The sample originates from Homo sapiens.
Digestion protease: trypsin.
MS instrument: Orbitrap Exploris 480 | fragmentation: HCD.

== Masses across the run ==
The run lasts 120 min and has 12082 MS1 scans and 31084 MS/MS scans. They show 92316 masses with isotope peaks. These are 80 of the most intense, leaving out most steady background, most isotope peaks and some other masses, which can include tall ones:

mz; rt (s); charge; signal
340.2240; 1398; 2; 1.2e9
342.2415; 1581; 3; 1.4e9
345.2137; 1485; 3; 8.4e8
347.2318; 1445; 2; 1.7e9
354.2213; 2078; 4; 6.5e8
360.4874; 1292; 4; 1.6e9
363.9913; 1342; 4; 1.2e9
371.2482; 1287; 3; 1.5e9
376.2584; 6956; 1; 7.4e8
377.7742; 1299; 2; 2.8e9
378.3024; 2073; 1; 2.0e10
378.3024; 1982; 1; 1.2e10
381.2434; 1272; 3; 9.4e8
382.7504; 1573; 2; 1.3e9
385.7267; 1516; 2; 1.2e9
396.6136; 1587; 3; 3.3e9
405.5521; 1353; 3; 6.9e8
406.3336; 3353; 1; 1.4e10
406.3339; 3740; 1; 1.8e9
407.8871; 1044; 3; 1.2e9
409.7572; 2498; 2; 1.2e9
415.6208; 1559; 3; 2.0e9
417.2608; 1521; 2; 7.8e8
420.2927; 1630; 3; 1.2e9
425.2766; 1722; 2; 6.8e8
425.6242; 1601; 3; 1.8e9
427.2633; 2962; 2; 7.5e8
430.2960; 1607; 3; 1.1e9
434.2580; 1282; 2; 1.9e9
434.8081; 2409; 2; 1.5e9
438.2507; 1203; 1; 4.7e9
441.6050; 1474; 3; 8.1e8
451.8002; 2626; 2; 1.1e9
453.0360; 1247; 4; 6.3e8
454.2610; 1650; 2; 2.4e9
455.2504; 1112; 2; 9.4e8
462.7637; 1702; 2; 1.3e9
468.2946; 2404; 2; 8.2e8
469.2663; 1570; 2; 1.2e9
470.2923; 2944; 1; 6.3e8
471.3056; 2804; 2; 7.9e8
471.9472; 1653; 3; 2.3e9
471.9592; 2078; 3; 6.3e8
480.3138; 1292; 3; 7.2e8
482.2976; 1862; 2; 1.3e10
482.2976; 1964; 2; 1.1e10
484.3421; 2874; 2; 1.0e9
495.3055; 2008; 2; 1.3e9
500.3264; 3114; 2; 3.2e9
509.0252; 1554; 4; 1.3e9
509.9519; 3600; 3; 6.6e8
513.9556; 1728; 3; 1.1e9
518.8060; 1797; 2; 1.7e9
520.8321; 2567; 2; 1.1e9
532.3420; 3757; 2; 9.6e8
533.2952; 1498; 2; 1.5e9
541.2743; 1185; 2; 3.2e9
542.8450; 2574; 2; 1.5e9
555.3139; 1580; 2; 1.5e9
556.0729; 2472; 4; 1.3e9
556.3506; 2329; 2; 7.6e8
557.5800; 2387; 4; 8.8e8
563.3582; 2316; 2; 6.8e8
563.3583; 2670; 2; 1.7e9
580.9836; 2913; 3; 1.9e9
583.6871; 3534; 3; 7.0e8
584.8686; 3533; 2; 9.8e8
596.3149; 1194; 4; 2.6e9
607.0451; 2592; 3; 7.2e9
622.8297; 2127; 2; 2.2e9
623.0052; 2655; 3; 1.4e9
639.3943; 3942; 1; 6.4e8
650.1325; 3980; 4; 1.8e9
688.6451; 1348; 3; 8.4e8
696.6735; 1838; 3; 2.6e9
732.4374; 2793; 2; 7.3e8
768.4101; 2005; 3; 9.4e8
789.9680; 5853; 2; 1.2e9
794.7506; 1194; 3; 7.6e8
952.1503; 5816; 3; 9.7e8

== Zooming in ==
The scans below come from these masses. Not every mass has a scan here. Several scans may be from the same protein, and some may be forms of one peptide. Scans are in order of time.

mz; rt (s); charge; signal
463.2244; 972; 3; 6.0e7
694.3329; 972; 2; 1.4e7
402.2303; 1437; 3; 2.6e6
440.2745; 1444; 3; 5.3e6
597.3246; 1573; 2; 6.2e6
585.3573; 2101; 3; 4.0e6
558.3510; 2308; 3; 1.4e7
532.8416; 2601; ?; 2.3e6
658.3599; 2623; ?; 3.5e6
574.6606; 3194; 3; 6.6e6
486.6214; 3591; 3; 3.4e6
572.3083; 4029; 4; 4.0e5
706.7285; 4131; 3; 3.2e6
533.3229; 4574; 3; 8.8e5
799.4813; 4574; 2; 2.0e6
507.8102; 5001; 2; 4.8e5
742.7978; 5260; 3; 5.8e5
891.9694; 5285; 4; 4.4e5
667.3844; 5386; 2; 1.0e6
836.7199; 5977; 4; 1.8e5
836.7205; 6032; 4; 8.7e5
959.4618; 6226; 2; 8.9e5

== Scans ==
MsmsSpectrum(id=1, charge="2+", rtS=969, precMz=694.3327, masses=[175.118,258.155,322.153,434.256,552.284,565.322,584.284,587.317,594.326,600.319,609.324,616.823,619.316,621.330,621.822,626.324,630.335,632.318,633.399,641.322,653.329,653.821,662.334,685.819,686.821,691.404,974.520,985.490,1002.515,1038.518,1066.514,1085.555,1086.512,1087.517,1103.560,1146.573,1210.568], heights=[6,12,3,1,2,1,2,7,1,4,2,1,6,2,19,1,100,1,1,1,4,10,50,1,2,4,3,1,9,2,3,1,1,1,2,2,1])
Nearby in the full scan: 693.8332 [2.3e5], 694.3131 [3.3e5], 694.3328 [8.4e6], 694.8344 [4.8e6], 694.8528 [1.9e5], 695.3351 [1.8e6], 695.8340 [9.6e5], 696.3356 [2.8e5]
ID: (+304.21)-EREM(+15.99)AEM(+15.99)R
Reliability: 0.90
Protein: Prelamin-A/C (LMNA, P02545)
Fragment annotation: 175.118 is y1 +R, 322.153 is y2 +M(+15.99), 434.256 is b1 +(+304.21)-E, 1066.514 is b6, 258.155 is y2-CH4SO, 1002.515 is b6-CH4SO, 691.404 is a3, 1038.518 is a6, 662.334 is p-CH4SO^2, 685.819 is p-NH3^2

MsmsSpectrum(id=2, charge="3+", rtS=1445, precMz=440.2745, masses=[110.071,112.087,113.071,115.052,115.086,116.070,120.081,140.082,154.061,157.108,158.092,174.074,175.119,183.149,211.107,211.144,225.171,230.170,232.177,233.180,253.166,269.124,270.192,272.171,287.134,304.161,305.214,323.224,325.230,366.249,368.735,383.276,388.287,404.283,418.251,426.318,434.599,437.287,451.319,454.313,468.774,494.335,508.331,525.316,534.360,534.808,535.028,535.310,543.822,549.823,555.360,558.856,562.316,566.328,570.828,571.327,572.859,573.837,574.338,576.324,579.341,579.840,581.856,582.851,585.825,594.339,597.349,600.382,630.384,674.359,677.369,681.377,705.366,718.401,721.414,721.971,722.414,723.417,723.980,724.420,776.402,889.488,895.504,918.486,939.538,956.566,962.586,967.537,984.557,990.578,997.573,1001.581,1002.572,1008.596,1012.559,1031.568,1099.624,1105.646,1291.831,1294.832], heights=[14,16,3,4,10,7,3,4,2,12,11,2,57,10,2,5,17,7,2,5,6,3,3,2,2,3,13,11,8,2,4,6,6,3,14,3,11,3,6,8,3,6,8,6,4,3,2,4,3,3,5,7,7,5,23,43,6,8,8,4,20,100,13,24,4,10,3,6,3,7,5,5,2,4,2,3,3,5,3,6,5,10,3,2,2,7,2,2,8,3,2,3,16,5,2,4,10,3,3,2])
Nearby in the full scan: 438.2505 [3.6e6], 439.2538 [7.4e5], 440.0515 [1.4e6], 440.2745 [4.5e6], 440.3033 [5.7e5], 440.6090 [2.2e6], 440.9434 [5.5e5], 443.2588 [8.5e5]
ID: RLLAEK(+304.21)ER
Reliability: 0.99
Protein: Prelamin-A/C (LMNA, P02545)
Fragment annotation: 175.119 is y1 +R, 304.161 is y2 +E, 368.735 is y3^2 +K(+304.21), 468.774 is y5^2 +AE, 525.316 is y6^2 +L, 581.856 is y7^2 +L, 270.192 is b2 +RL, 383.276 is b3 +L, 454.313 is b4 +A, 508.331 is b6^2 +EK(+304.21), 572.859 is b7^2 +E, 157.108 is y1-H2O, 158.092 is y1-NH3, 287.134 is y2-NH3, 253.166 is b2-NH3, 366.249 is b3-NH3, 437.287 is b4-NH3, 566.328 is b5-NH3, 426.318 is a4, 434.599 is p-NH3^3, 112.087 is Imm-R-NH3, 305.214 is intact tag

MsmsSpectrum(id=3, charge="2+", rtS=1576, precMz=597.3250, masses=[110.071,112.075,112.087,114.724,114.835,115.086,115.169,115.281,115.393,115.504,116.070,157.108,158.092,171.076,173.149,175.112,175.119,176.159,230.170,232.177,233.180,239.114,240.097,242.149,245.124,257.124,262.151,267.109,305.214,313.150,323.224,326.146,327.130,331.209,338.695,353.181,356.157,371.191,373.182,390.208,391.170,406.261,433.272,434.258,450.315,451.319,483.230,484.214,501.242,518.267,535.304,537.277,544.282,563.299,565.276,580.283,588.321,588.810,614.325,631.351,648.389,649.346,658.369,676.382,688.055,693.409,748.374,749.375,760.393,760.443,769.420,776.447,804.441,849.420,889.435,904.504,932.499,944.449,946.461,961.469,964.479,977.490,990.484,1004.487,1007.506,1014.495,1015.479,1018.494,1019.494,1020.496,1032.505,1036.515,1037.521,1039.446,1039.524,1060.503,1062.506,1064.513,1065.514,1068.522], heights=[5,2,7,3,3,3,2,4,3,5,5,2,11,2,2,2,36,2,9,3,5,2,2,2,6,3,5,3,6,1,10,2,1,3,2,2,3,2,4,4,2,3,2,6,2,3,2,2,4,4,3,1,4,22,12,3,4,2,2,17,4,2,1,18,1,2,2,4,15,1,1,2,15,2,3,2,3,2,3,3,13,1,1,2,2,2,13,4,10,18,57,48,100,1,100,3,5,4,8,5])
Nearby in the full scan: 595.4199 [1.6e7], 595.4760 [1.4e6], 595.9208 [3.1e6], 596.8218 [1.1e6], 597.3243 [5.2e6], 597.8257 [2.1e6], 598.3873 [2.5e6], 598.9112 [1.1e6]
ID: (+304.21)-EELQQSR
Reliability: 0.99
Protein: Prelamin-A/C (LMNA, P02545)
Fragment annotation: 175.119 is y1 +R, 262.151 is y2 +S, 390.208 is y3 +Q, 518.267 is y4 +Q, 631.351 is y5 +L, 760.393 is y6 +E, 434.258 is b1 +(+304.21)-E, 563.299 is b2 +E, 676.382 is b3 +L, 804.441 is b4 +Q, 932.499 is b5 +Q, 157.108 is y1-H2O, 158.092 is y1-NH3, 245.124 is y2-NH3, 373.182 is y3-NH3, 501.242 is y4-NH3, 614.325 is y5-NH3, 658.369 is b3-H2O, 406.261 is a1, 535.304 is a2, 648.389 is a3, 776.447 is a4, 904.504 is a5, 588.321 is p-H2O^2, 588.810 is p-NH3^2, 353.181 is int(ELQ-H2O), 371.191 is int(ELQ), 112.087 is Imm-R-NH3, 305.214 is intact tag

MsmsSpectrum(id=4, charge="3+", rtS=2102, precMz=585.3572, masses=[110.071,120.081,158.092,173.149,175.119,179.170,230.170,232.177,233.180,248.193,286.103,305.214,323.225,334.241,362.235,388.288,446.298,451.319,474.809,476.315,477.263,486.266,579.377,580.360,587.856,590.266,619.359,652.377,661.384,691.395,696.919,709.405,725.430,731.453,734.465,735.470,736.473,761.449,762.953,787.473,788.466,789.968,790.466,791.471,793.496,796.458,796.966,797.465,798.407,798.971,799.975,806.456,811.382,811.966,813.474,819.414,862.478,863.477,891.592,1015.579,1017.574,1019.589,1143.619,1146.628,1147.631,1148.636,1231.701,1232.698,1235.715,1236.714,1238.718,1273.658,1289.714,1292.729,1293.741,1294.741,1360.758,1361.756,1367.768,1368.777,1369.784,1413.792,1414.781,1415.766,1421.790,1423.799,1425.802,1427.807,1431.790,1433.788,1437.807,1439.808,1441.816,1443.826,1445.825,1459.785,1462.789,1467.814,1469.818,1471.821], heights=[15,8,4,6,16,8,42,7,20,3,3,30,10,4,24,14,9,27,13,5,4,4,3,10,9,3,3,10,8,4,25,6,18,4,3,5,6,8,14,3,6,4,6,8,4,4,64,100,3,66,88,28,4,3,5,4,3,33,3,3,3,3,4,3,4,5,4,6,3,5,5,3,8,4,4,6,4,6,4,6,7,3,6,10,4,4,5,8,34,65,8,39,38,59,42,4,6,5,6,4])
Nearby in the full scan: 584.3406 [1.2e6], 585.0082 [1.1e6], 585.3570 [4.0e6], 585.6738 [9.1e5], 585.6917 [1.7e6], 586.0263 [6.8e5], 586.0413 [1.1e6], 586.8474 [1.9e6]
ID: (+304.21)-GPK(+304.21)GPEEK(+304.21)
Reliability: 0.99
Protein: Heterogeneous nuclear ribonucleoprotein U (HNRNPU, Q00839)
Fragment annotation: 451.319 is y1 +K(+304.21), 580.360 is y2 +E, 709.405 is y3 +E, 806.456 is y4 +P, 863.477 is y5 +G, 696.919 is y7^2 +PK(+304.21), 362.235 is b1 +(+304.21)-G, 891.592 is b3 +PK(+304.21), 446.298 is b3^2, 474.809 is b4^2 +G, 587.856 is b6^2 +PE, 652.377 is b7^2 +E, 691.395 is y3-H2O, 334.241 is a1, 305.214 is intact tag

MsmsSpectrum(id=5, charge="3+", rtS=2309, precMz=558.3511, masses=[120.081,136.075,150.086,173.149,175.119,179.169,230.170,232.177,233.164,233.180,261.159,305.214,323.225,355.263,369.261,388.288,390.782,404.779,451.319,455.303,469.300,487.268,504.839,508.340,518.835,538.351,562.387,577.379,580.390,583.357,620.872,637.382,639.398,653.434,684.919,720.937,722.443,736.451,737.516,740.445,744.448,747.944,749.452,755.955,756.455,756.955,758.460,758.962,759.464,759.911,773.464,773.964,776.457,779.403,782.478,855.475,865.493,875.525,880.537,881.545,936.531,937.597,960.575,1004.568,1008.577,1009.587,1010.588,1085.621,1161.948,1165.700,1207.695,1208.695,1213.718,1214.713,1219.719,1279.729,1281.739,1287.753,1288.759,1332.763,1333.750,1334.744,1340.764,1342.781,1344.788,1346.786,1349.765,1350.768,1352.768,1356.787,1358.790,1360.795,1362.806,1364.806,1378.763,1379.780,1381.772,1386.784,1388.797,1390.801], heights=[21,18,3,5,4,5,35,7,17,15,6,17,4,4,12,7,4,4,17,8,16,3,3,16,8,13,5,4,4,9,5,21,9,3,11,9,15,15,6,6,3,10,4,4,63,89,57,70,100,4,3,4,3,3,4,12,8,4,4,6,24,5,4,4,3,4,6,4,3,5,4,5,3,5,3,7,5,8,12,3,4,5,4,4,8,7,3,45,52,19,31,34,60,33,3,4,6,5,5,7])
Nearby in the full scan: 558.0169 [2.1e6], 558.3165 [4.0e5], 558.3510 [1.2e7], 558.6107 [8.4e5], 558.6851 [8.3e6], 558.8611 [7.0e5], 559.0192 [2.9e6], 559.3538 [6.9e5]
ID: (+304.21)-K(+304.21)AEVEGK(+304.21)
Reliability: 0.90
Protein: Heterogeneous nuclear ribonucleoprotein U (HNRNPU, Q00839)
Fragment annotation: 451.319 is y1 +K(+304.21), 508.340 is y2 +G, 637.382 is y3 +E, 736.451 is y4 +V, 865.493 is y5 +E, 936.531 is y6 +A, 737.516 is b1 +(+304.21)-K(+304.21), 369.261 is b1^2, 404.779 is b2^2 +A, 937.597 is b3 +E, 469.300 is b3^2, 518.835 is b4^2 +V, 1165.700 is b5 +E, 583.357 is b5^2, 305.214 is intact tag

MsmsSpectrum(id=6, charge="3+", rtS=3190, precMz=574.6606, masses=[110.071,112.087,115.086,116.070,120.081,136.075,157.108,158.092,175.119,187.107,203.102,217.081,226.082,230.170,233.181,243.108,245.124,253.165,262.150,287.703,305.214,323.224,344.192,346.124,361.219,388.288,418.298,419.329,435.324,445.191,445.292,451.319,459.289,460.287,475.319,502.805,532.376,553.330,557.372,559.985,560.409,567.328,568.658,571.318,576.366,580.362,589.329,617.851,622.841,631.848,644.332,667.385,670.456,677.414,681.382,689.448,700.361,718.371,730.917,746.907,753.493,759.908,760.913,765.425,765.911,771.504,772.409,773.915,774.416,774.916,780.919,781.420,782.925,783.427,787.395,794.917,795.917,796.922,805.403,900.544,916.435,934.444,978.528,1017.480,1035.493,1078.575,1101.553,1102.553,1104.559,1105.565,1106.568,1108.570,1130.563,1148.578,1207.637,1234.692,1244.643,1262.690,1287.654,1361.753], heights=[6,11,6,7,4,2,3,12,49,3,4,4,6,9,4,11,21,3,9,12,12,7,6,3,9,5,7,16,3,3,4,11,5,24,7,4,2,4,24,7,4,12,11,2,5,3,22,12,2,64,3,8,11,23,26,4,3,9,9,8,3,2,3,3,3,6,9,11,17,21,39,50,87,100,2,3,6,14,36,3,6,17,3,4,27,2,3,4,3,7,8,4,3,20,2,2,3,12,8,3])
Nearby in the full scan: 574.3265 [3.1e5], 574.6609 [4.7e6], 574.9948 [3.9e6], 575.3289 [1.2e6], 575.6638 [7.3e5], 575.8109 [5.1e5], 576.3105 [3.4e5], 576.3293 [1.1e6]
ID: (+304.21)-LRITESEEVVSR
Reliability: 0.99
Protein: Prelamin-A/C (LMNA, P02545)
Fragment annotation: 175.119 is y1 +R, 262.150 is y2 +S, 361.219 is y3 +V, 460.287 is y4 +V, 589.329 is y5 +E, 718.371 is y6 +E, 805.403 is y7 +S, 934.444 is y8 +E, 1035.493 is y9 +T, 1148.578 is y10 +I, 418.298 is b1 +(+304.21)-L, 287.703 is b2^2 +R, 459.289 is b5^2 +ITE, 502.805 is b6^2 +S, 567.328 is b7^2 +E, 1262.690 is b8 +E, 631.848 is b8^2, 1361.753 is b9 +V, 681.382 is b9^2, 730.917 is b10^2 +V, 157.108 is y1-H2O, 158.092 is y1-NH3, 245.124 is y2-NH3, 344.192 is y3-NH3, 571.318 is y5-H2O, 700.361 is y6-H2O, 787.395 is y7-H2O, 916.435 is y8-H2O, 1017.480 is y9-H2O, 1130.563 is y10-H2O, 1287.654 is y11-NH3, 644.332 is y11-NH3^2, 557.372 is b2-NH3, 670.456 is b3-NH3, 771.504 is b4-NH3, 900.544 is b5-NH3, 622.841 is b8-H2O^2, 765.425 is b11-H2O^2, 1234.692 is a8, 568.658 is p-H2O^3, 187.107 is int(VS), 217.081 is int(ES), 346.124 is int(ESE), 445.191 is int(SEEV), 112.087 is Imm-R-NH3, 305.214 is intact tag

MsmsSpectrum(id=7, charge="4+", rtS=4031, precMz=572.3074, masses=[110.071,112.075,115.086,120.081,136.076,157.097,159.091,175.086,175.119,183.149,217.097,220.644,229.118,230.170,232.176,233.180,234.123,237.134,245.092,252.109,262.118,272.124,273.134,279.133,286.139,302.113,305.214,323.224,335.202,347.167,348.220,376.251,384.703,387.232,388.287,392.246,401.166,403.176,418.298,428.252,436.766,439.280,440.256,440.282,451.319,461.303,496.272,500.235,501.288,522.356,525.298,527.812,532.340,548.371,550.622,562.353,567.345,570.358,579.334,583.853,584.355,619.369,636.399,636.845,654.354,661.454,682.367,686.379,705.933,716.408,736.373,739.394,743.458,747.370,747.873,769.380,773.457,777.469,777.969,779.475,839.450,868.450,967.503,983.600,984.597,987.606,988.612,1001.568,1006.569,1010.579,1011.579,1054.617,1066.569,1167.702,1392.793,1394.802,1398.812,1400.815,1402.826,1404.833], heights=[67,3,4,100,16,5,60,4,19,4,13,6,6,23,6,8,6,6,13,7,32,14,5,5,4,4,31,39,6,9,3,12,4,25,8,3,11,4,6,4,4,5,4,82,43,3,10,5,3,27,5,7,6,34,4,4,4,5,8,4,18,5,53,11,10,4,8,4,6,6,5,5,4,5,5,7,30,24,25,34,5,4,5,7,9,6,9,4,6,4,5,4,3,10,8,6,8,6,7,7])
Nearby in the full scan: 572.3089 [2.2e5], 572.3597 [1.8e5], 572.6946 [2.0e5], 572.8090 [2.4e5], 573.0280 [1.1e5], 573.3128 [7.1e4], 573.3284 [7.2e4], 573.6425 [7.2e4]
ID: (+304.21)-FNWYVDGVEVHNAK(+304.21)
Reliability: 0.99
Protein: Immunoglobulin gamma-1 heavy chain (P0DOX5) (or a close relative)
Fragment annotation: 451.319 is y1 +K(+304.21), 522.356 is y2 +A, 636.399 is y3 +N, 773.457 is y4 +H, 387.232 is y4^2, 436.766 is y5^2 +V, 1001.568 is y6 +E, 501.288 is y6^2, 579.334 is y8^2 +GV, 636.845 is y9^2 +D, 686.379 is y10^2 +V, 619.369 is y3-NH3, 428.252 is y5-NH3^2, 272.124 is int(VDG), 286.139 is int(GVE), 401.166 is int(DGVE), 110.071 is Imm-H, 120.081 is Imm-F, 136.076 is Imm-Y, 159.091 is Imm-W, 305.214 is intact tag

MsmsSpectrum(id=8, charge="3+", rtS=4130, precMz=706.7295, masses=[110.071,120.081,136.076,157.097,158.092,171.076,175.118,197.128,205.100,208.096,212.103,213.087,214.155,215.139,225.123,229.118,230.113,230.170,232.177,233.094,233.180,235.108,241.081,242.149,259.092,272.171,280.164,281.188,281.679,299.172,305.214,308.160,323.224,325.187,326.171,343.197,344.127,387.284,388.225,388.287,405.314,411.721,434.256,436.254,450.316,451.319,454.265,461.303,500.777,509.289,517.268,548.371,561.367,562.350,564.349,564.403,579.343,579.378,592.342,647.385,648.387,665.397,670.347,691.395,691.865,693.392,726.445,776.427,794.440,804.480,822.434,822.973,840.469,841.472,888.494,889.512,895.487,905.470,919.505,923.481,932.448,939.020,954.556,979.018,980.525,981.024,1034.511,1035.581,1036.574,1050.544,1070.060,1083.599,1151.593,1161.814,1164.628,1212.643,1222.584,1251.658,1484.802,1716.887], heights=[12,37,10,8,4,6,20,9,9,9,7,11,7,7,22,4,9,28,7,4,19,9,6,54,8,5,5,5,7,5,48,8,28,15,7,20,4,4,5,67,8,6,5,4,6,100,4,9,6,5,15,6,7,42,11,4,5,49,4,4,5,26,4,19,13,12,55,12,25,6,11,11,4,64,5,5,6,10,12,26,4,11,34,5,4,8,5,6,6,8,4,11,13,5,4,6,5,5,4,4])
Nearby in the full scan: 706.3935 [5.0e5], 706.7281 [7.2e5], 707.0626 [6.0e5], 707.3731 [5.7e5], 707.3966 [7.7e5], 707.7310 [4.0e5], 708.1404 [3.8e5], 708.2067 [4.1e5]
ID: LQTMK(+304.21)EELDFQK(+304.21)
Reliability: 0.99
Protein: Prelamin-A/C (LMNA, P02545)
Fragment annotation: 451.319 is y1 +K(+304.21), 579.378 is y2 +Q, 726.445 is y3 +F, 841.472 is y4 +D, 954.556 is y5 +L, 1083.599 is y6 +E, 1212.643 is y7 +E, 822.973 is y8^2 +K(+304.21), 888.494 is y9^2 +M, 939.020 is y10^2 +T, 242.149 is b2 +LQ, 343.197 is b3 +T, 1035.581 is b6 +MK(+304.21)E, 1164.628 is b7 +E, 561.367 is y2-H2O, 562.350 is y2-NH3, 281.679 is y2-NH3^2, 225.123 is b2-NH3, 325.187 is b3-H2O, 326.171 is b3-NH3, 889.512 is b5-NH3, 509.289 is b6-H2O^2, 214.155 is a2, 205.100 is int(TM-CO), 212.103 is int(QT-H2O), 229.118 is int(LD), 230.113 is int(QT), 233.094 is int(TM), 241.081 is int(EE-H2O), 259.092 is int(EE), 564.349 is int(MK(+304.21)), 647.385 is int(TMK(+304.21)-H2O), 665.397 is int(TMK(+304.21)), 691.395 is int(K(+304.21)EE), 693.392 is int(MK(+304.21)E), 794.440 is int(TMK(+304.21)E), 804.480 is int(K(+304.21)EEL), 822.434 is int(MK(+304.21)EE), 120.081 is Imm-F, 305.214 is intact tag

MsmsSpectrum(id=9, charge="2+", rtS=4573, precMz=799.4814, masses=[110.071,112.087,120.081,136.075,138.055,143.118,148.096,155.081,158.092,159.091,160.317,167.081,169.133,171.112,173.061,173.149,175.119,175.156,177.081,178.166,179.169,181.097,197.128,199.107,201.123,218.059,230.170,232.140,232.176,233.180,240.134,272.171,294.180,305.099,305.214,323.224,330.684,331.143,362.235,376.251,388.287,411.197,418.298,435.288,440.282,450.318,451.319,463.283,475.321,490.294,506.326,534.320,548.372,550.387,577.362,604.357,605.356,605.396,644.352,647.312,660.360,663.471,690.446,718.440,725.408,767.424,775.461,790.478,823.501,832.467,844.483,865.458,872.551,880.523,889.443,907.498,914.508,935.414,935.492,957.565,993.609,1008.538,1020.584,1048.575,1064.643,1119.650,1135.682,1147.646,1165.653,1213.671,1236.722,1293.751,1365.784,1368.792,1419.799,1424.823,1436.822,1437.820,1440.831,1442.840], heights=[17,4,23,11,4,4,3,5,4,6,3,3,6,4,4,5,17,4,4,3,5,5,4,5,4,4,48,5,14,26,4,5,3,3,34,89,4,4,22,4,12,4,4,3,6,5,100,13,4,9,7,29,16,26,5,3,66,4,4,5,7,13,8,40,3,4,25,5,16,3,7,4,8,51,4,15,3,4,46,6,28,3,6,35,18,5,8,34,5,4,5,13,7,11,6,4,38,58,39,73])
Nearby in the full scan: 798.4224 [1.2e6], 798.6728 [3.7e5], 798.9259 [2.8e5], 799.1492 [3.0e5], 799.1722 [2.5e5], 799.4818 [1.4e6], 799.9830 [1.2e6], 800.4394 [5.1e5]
ID: (+304.21)-GTAALGC(+57.02)LVK(+304.21)
Reliability: 0.99
Protein: Immunoglobulin gamma-1 heavy chain (P0DOX5) (or a close relative)
Fragment annotation: 451.319 is y1 +K(+304.21), 550.387 is y2 +V, 663.471 is y3 +L, 823.501 is y4 +C(+57.02), 880.523 is y5 +G, 993.609 is y6 +L, 1064.643 is y7 +A, 1135.682 is y8 +A, 1236.722 is y9 +T, 362.235 is b1 +(+304.21)-G, 463.283 is b2 +T, 534.320 is b3 +A, 605.356 is b4 +A, 718.440 is b5 +L, 775.461 is b6 +G, 935.492 is b7 +C(+57.02), 1048.575 is b8 +L, 1147.646 is b9 +V, 435.288 is a2, 506.326 is a3, 577.362 is a4, 690.446 is a5, 907.498 is a7, 1020.584 is a8, 1119.650 is a9, 790.478 is p-H2O^2, 143.118 is int(LG-CO), 171.112 is int(LG), 218.059 is int(GC(+57.02)), 331.143 is int(LGC(+57.02)), 305.214 is intact tag

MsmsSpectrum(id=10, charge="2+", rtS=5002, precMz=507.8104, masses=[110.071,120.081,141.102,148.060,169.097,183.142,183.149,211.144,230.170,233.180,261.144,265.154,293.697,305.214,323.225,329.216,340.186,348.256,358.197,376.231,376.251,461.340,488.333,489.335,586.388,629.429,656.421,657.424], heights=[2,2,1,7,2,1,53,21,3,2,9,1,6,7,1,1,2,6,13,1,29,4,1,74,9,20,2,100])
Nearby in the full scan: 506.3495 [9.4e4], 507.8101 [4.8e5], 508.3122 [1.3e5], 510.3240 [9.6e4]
ID: (+304.21)-ALPAPIE
Reliability: 0.99
Protein: Immunoglobulin gamma-1 heavy chain (P0DOX5) (or a close relative)
Fragment annotation: 148.060 is y1 +E, 261.144 is y2 +I, 358.197 is y3 +P, 376.251 is b1 +(+304.21)-A, 489.335 is b2 +L, 586.388 is b3 +P, 657.424 is b4 +A, 340.186 is y3-H2O, 348.256 is a1, 461.340 is a2, 629.429 is a4, 141.102 is int(PA-CO), 169.097 is int(PA), 183.149 is int(LP-CO), 211.144 is int(LP), 305.214 is intact tag

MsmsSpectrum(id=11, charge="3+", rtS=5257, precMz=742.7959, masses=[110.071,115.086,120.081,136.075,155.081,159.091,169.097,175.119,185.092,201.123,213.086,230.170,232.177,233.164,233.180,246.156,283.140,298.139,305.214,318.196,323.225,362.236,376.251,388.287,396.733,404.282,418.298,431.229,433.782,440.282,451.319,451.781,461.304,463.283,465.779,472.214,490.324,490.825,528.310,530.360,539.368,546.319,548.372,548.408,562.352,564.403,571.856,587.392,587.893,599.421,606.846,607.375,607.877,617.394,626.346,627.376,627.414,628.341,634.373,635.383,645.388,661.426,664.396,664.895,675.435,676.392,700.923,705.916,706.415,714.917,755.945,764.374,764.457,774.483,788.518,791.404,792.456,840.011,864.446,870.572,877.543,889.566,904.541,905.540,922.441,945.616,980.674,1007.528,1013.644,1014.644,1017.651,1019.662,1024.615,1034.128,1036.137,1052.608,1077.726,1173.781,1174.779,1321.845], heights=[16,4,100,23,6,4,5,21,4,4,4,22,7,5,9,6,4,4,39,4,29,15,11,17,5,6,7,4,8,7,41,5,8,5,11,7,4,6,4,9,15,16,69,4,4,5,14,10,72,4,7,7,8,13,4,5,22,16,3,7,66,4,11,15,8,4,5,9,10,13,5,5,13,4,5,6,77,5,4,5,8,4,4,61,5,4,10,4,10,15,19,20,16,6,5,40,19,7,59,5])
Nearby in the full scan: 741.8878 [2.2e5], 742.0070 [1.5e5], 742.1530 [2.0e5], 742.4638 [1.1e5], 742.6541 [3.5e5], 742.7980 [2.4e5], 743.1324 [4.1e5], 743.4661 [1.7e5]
ID: (+304.21)-GPSVFLFPPK(+304.21)PK(+304.21)
Reliability: 0.70
Lower-ranked matches: (+304.21)-GPSVFIFPPK(+304.21)PK(+304.21) (confidence 0.30)
I/L variants: identical fragment masses.
Protein: Immunoglobulin gamma-1 heavy chain (P0DOX5) (or a close relative)
Fragment annotation for the leading candidate: 451.319 is y1 +K(+304.21), 548.372 is y2 +P, 980.674 is y3 +K(+304.21), 1077.726 is y4 +P, 539.368 is y4^2, 1174.779 is y5 +P, 587.893 is y5^2, 1321.845 is y6 +F, 661.426 is y6^2, 362.236 is b1 +(+304.21)-G, 546.319 is b3 +PS, 645.388 is b4 +V, 792.456 is b5 +F, 905.540 is b6 +L, 1052.608 is b7 +F, 840.011 is b10^2 +PPK(+304.21), 530.360 is y2-H2O, 528.310 is b3-H2O, 627.376 is b4-H2O, 617.394 is a4, 764.457 is a5, 877.543 is a6, 1024.615 is a7, 185.092 is int(PS), 431.229 is int(PSVF), 627.414 is int(PPK(+304.21)), 774.483 is int(FPPK(+304.21)), 120.081 is Imm-F, 305.214 is intact tag

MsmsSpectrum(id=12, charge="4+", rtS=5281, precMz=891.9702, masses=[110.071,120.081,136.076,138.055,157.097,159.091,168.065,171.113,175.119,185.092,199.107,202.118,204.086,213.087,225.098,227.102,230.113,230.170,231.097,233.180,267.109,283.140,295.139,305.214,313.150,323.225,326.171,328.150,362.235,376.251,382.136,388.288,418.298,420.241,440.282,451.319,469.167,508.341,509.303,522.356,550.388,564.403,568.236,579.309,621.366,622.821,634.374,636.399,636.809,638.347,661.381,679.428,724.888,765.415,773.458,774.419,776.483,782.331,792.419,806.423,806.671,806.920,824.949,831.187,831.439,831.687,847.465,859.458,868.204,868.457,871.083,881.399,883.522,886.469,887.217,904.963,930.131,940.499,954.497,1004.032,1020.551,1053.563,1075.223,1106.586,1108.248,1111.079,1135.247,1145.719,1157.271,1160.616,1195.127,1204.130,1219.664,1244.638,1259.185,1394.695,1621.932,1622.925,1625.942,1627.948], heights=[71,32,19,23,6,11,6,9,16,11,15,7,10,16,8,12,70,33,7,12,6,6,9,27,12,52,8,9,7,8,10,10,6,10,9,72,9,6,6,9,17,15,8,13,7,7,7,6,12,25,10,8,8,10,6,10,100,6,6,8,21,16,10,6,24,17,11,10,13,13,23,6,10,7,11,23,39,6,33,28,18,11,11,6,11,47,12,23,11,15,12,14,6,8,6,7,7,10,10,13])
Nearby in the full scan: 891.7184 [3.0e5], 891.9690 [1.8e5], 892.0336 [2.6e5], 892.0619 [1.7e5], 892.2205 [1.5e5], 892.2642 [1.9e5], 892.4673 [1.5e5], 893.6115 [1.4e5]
ID: (+304.21)-DTLMISRTPEVTC(+57.02)VVVDVSHEDPEVK(+304.21) selected as M+1
Reliability: 0.99
Protein: Immunoglobulin gamma-1 heavy chain (P0DOX5) (or a close relative)
Fragment annotation: 451.319 is y1 +K(+304.21), 550.388 is y2 +V, 679.428 is y3 +E, 776.483 is y4 +P, 1020.551 is y6 +ED, 579.309 is y7^2 +H, 1244.638 is y8 +S, 622.821 is y8^2, 420.241 is b1 +(+304.21)-D, 634.374 is b3 +TL, 765.415 is b4 +M, 724.888 is b10^2, 774.419 is b11^2 +V, 824.949 is b12^2 +T, 904.963 is b13^2 +C(+57.02), 954.497 is b14^2 +V, 1004.032 is b15^2 +V, 1053.563 is b16^2 +V, 1111.079 is b17^2 +D, 1160.616 is b18^2 +V, 1204.130 is b19^2 +S, 1394.695 is b22^2 +HED, 930.131 is b22^3, 1195.127 is b19-H2O^2, 887.217 is p-H2O^4, 326.171 is int(PEV), 328.150 is int(TPE), 382.136 is int(HED), 469.167 is int(SHED), 110.071 is Imm-H, 305.214 is intact tag

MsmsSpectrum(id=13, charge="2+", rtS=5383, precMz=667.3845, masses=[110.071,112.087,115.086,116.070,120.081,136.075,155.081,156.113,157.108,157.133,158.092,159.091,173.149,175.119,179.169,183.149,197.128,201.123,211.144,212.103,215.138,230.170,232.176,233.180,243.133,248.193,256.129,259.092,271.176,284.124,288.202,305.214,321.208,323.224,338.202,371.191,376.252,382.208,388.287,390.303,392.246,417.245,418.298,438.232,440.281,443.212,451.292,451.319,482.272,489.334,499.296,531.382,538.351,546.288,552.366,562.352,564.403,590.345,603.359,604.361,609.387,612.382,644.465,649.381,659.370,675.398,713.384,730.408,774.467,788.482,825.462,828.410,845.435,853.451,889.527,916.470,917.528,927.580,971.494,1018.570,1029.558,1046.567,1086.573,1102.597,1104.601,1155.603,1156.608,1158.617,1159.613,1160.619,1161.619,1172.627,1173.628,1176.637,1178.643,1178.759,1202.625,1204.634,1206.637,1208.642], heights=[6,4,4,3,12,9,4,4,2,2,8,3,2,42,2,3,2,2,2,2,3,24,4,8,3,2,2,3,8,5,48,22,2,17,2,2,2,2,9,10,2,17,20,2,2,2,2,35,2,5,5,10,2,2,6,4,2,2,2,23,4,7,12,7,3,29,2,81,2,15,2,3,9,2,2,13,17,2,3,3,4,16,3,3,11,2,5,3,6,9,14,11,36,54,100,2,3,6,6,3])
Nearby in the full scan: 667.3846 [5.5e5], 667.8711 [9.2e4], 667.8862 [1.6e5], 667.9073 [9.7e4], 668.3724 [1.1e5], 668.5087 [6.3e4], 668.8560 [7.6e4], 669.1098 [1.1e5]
ID: (+304.21)-LADALQ(+0.98)ELR
Reliability: 0.99
Protein: Prelamin-A/C (LMNA, P02545)
Fragment annotation: 175.119 is y1 +R, 288.202 is y2 +L, 417.245 is y3 +E, 546.288 is y4 +Q(+0.98), 659.370 is y5 +L, 730.408 is y6 +A, 845.435 is y7 +D, 916.470 is y8 +A, 418.298 is b1 +(+304.21)-L, 489.334 is b2 +A, 604.361 is b3 +D, 675.398 is b4 +A, 788.482 is b5 +L, 917.528 is b6 +Q(+0.98), 1046.567 is b7 +E, 157.108 is y1-H2O, 158.092 is y1-NH3, 271.176 is y2-NH3, 713.384 is y6-NH3, 828.410 is y7-NH3, 390.303 is a1, 889.527 is a6, 1018.570 is a7, 371.191 is int(ADAL), 443.212 is int(ALQ(+0.98)E), 112.087 is Imm-R-NH3, 305.214 is intact tag

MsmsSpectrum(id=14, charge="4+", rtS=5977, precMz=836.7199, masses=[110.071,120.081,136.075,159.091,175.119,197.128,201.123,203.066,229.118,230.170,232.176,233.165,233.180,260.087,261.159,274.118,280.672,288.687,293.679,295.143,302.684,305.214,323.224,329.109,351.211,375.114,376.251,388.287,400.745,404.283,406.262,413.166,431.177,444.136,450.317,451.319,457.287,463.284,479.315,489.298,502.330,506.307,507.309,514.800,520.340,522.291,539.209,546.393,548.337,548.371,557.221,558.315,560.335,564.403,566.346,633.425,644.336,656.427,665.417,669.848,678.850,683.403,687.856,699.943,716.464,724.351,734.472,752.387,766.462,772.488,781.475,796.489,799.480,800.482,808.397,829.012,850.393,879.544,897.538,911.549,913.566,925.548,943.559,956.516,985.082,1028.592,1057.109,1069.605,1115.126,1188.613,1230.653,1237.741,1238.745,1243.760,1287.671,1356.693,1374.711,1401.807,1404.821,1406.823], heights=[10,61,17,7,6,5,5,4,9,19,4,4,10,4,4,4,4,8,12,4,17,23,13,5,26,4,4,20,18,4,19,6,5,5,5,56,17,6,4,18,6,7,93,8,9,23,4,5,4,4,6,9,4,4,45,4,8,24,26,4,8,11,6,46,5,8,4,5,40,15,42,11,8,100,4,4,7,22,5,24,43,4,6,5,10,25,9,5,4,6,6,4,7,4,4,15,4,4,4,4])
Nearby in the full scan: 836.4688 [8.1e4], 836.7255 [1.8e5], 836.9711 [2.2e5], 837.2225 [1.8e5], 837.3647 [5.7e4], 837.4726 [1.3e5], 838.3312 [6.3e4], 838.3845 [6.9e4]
ID: (+304.21)-TTPPVLDSDGSFFLYSK(+304.21)LTVDK(+304.21) selected as M+1
Reliability: 0.99
Protein: Immunoglobulin gamma-1 heavy chain (P0DOX5) (or a close relative)
Fragment annotation: 451.319 is y1 +K(+304.21), 566.346 is y2 +D, 665.417 is y3 +V, 766.462 is y4 +T, 879.544 is y5 +L, 656.427 is y6^2 +K(+304.21), 699.943 is y7^2 +S, 781.475 is y8^2 +Y, 911.549 is y10^2 +FL, 985.082 is y11^2 +F, 1057.109 is y13^2 +GS, 406.262 is b1 +(+304.21)-T, 507.309 is b2 +T, 800.482 is b5 +PPV, 913.566 is b6 +L, 1028.592 is b7 +D, 1230.653 is b9 +SD, 1287.671 is b10 +G, 1374.711 is b11 +S, 548.337 is y2-H2O, 829.012 is y9-H2O^2, 489.298 is b2-H2O, 683.403 is b4-H2O, 1356.693 is b11-H2O, 479.315 is a2, 772.488 is a5, 197.128 is int(PV), 201.123 is int(TV), 203.066 is int(DS), 229.118 is int(LD), 233.165 is int(FL-CO), 260.087 is int(SDG), 261.159 is int(FL), 295.143 is int(FF), 375.114 is int(DSDG), 431.177 is int(LDSD), 502.330 is int(SK(+304.21)-H2O), 520.340 is int(SK(+304.21)), 522.291 is int(PPVLD), 546.393 is int(K(+304.21)L), 633.425 is int(SK(+304.21)L), 734.472 is int(SK(+304.21)LT), 796.489 is int(LYSK(+304.21)), 120.081 is Imm-F, 136.075 is Imm-Y, 305.214 is intact tag

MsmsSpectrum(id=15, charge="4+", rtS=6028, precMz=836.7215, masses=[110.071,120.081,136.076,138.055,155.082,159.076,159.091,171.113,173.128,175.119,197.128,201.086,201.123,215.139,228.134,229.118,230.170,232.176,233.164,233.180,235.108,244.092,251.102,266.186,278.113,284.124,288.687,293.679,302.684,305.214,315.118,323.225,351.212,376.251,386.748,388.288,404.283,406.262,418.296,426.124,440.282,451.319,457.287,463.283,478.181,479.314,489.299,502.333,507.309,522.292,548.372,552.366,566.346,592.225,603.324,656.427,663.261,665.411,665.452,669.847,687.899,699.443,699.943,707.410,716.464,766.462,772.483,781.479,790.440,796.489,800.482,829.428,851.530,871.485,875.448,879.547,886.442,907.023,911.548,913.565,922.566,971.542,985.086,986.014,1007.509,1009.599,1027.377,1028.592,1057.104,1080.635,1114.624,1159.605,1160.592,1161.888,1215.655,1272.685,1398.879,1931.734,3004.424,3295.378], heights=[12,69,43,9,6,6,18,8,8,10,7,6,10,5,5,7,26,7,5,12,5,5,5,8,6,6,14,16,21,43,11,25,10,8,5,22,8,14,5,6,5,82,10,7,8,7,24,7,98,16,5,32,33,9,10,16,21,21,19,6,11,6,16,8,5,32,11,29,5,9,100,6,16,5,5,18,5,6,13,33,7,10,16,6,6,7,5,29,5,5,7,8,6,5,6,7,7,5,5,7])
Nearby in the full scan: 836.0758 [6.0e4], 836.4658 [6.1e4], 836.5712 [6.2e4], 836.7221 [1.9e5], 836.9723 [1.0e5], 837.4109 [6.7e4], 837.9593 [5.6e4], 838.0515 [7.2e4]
ID: (+304.21)-TTPPVLDSDGSFFLYSK(+304.21)LTVDK(+304.21) selected as M+1
Reliability: 0.99
Protein: Immunoglobulin gamma-1 heavy chain (P0DOX5) (or a close relative)
Fragment annotation: 451.319 is y1 +K(+304.21), 566.346 is y2 +D, 665.411 is y3 +V, 766.462 is y4 +T, 879.547 is y5 +L, 656.427 is y6^2 +K(+304.21), 1398.879 is y7 +S, 699.943 is y7^2, 781.479 is y8^2 +Y, 911.548 is y10^2 +FL, 985.086 is y11^2 +F, 1057.104 is y13^2 +GS, 1114.624 is y14^2 +D, 1215.655 is y16^2 +DS, 406.262 is b1 +(+304.21)-T, 507.309 is b2 +T, 800.482 is b5 +PPV, 913.565 is b6 +L, 1028.592 is b7 +D, 489.299 is b2-H2O, 479.314 is a2, 772.483 is a5, 173.128 is int(TV-CO), 197.128 is int(PV), 201.123 is int(TV), 215.139 is int(LT), 229.118 is int(LD), 235.108 is int(SF), 251.102 is int(YS), 522.292 is int(PPVLD), 796.489 is int(LYSK(+304.21)), 120.081 is Imm-F, 136.076 is Imm-Y, 305.214 is intact tag

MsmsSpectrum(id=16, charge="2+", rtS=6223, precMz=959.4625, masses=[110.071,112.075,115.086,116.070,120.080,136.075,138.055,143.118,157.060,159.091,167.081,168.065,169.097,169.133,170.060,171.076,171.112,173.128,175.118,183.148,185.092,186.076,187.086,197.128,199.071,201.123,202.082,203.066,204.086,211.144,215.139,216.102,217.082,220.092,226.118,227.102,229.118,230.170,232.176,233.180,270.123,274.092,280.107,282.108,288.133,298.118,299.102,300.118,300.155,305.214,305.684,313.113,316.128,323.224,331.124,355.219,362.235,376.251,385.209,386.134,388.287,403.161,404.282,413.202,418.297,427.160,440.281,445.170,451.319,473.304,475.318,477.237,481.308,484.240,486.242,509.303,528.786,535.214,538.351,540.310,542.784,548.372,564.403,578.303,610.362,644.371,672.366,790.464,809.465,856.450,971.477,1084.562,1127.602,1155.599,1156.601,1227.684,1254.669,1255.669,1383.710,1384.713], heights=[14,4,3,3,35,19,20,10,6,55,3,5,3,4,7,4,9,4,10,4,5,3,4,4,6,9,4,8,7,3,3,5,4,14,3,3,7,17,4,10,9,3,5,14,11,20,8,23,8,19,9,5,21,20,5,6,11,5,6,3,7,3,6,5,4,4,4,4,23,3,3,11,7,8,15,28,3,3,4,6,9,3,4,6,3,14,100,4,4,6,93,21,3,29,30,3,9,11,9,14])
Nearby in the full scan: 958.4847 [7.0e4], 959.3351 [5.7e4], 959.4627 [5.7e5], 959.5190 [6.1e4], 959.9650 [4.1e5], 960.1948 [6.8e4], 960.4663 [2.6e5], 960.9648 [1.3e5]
ID: (+304.21)-GFYPSDIAVEWESN
Reliability: 0.99
Protein: Immunoglobulin gamma-1 heavy chain (P0DOX5) (or a close relative)
Fragment annotation: 220.092 is y2 +SN, 535.214 is y4 +WE, 362.235 is b1 +(+304.21)-G, 509.303 is b2 +F, 672.366 is b3 +Y, 856.450 is b5 +PS, 971.477 is b6 +D, 1084.562 is b7 +I, 1155.599 is b8 +A, 1254.669 is b9 +V, 1383.710 is b10 +E, 202.082 is y2-H2O, 203.066 is y2-NH3, 331.124 is y3-H2O, 481.308 is a2, 644.371 is a3, 1127.602 is a8, 143.118 is int(AV-CO), 167.081 is int(PS-H2O), 171.112 is int(AV), 185.092 is int(PS), 199.071 is int(ES-H2O), 201.123 is int(DI-CO), 217.082 is int(ES), 229.118 is int(DI), 282.108 is int(PSD-H2O), 288.133 is int(EW-CO), 298.118 is int(EW-H2O), 300.118 is int(PSD), 300.155 is int(DIA), 316.128 is int(EW), 403.161 is int(WES), 413.202 is int(PSDI), 427.160 is int(EWE-H2O), 445.170 is int(EWE), 484.240 is int(PSDIA), 120.080 is Imm-F, 136.075 is Imm-Y, 159.091 is Imm-W, 305.214 is intact tag, 1156.601 is b8 iso1, 1255.669 is b9 iso1, 1384.713 is b10 iso1

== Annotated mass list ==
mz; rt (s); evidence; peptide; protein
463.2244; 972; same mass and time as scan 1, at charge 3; (+304.21)-EREM(+15.99)AEM(+15.99)R; LMNA
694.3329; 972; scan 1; (+304.21)-EREM(+15.99)AEM(+15.99)R; LMNA
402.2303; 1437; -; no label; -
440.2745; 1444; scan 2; RLLAEK(+304.21)ER; LMNA
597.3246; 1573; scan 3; (+304.21)-EELQQSR; LMNA
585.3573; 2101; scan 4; (+304.21)-GPK(+304.21)GPEEK(+304.21); HNRNPU
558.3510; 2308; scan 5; (+304.21)-K(+304.21)AEVEGK(+304.21); HNRNPU
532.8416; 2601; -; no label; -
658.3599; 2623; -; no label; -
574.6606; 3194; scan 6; (+304.21)-LRITESEEVVSR; LMNA
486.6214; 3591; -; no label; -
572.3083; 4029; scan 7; (+304.21)-FNWYVDGVEVHNAK(+304.21); Immunoglobulin gamma-1 heavy chain (P0DOX5) (or a close relative)
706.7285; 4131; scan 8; LQTMK(+304.21)EELDFQK(+304.21); LMNA
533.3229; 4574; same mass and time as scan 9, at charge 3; (+304.21)-GTAALGC(+57.02)LVK(+304.21); Immunoglobulin gamma-1 heavy chain (P0DOX5) (or a close relative)
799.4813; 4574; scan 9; (+304.21)-GTAALGC(+57.02)LVK(+304.21); Immunoglobulin gamma-1 heavy chain (P0DOX5) (or a close relative)
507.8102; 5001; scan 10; (+304.21)-ALPAPIE; Immunoglobulin gamma-1 heavy chain (P0DOX5) (or a close relative)
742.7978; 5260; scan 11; (+304.21)-GPSVFLFPPK(+304.21)PK(+304.21) (I or L uncertain); Immunoglobulin gamma-1 heavy chain (P0DOX5) (or a close relative)
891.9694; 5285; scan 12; (+304.21)-DTLMISRTPEVTC(+57.02)VVVDVSHEDPEVK(+304.21) selected as M+1; Immunoglobulin gamma-1 heavy chain (P0DOX5) (or a close relative)
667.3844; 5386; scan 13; (+304.21)-LADALQ(+0.98)ELR; LMNA
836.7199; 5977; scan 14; (+304.21)-TTPPVLDSDGSFFLYSK(+304.21)LTVDK(+304.21) selected as M+1; Immunoglobulin gamma-1 heavy chain (P0DOX5) (or a close relative)
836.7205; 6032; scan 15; (+304.21)-TTPPVLDSDGSFFLYSK(+304.21)LTVDK(+304.21) selected as M+1; Immunoglobulin gamma-1 heavy chain (P0DOX5) (or a close relative)
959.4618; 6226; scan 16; (+304.21)-GFYPSDIAVEWESN; Immunoglobulin gamma-1 heavy chain (P0DOX5) (or a close relative)

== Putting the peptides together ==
- Scans 1, 2, 3, 6, 8 and 13: 6 peptides of Prelamin-A/C (LMNA, P02545). These scans cover residues 61-72, 197-208, 241-249, 290-296 and 336-349 of its 664 residues.
- Scans 4 and 5: 2 peptides of Heterogeneous nuclear ribonucleoprotein U (HNRNPU, Q00839). These scans cover residues 487-494 and 620-626 of its 825 residues.
- Scans 7, 9, 10, 11, 12, 14, 15 and 16: 7 peptides of Immunoglobulin gamma-1 heavy chain (P0DOX5). These scans cover residues 140-149, 239-290, 329-335, 373-386 and 395-416 of its 449 residues. Each could also come from a close relative.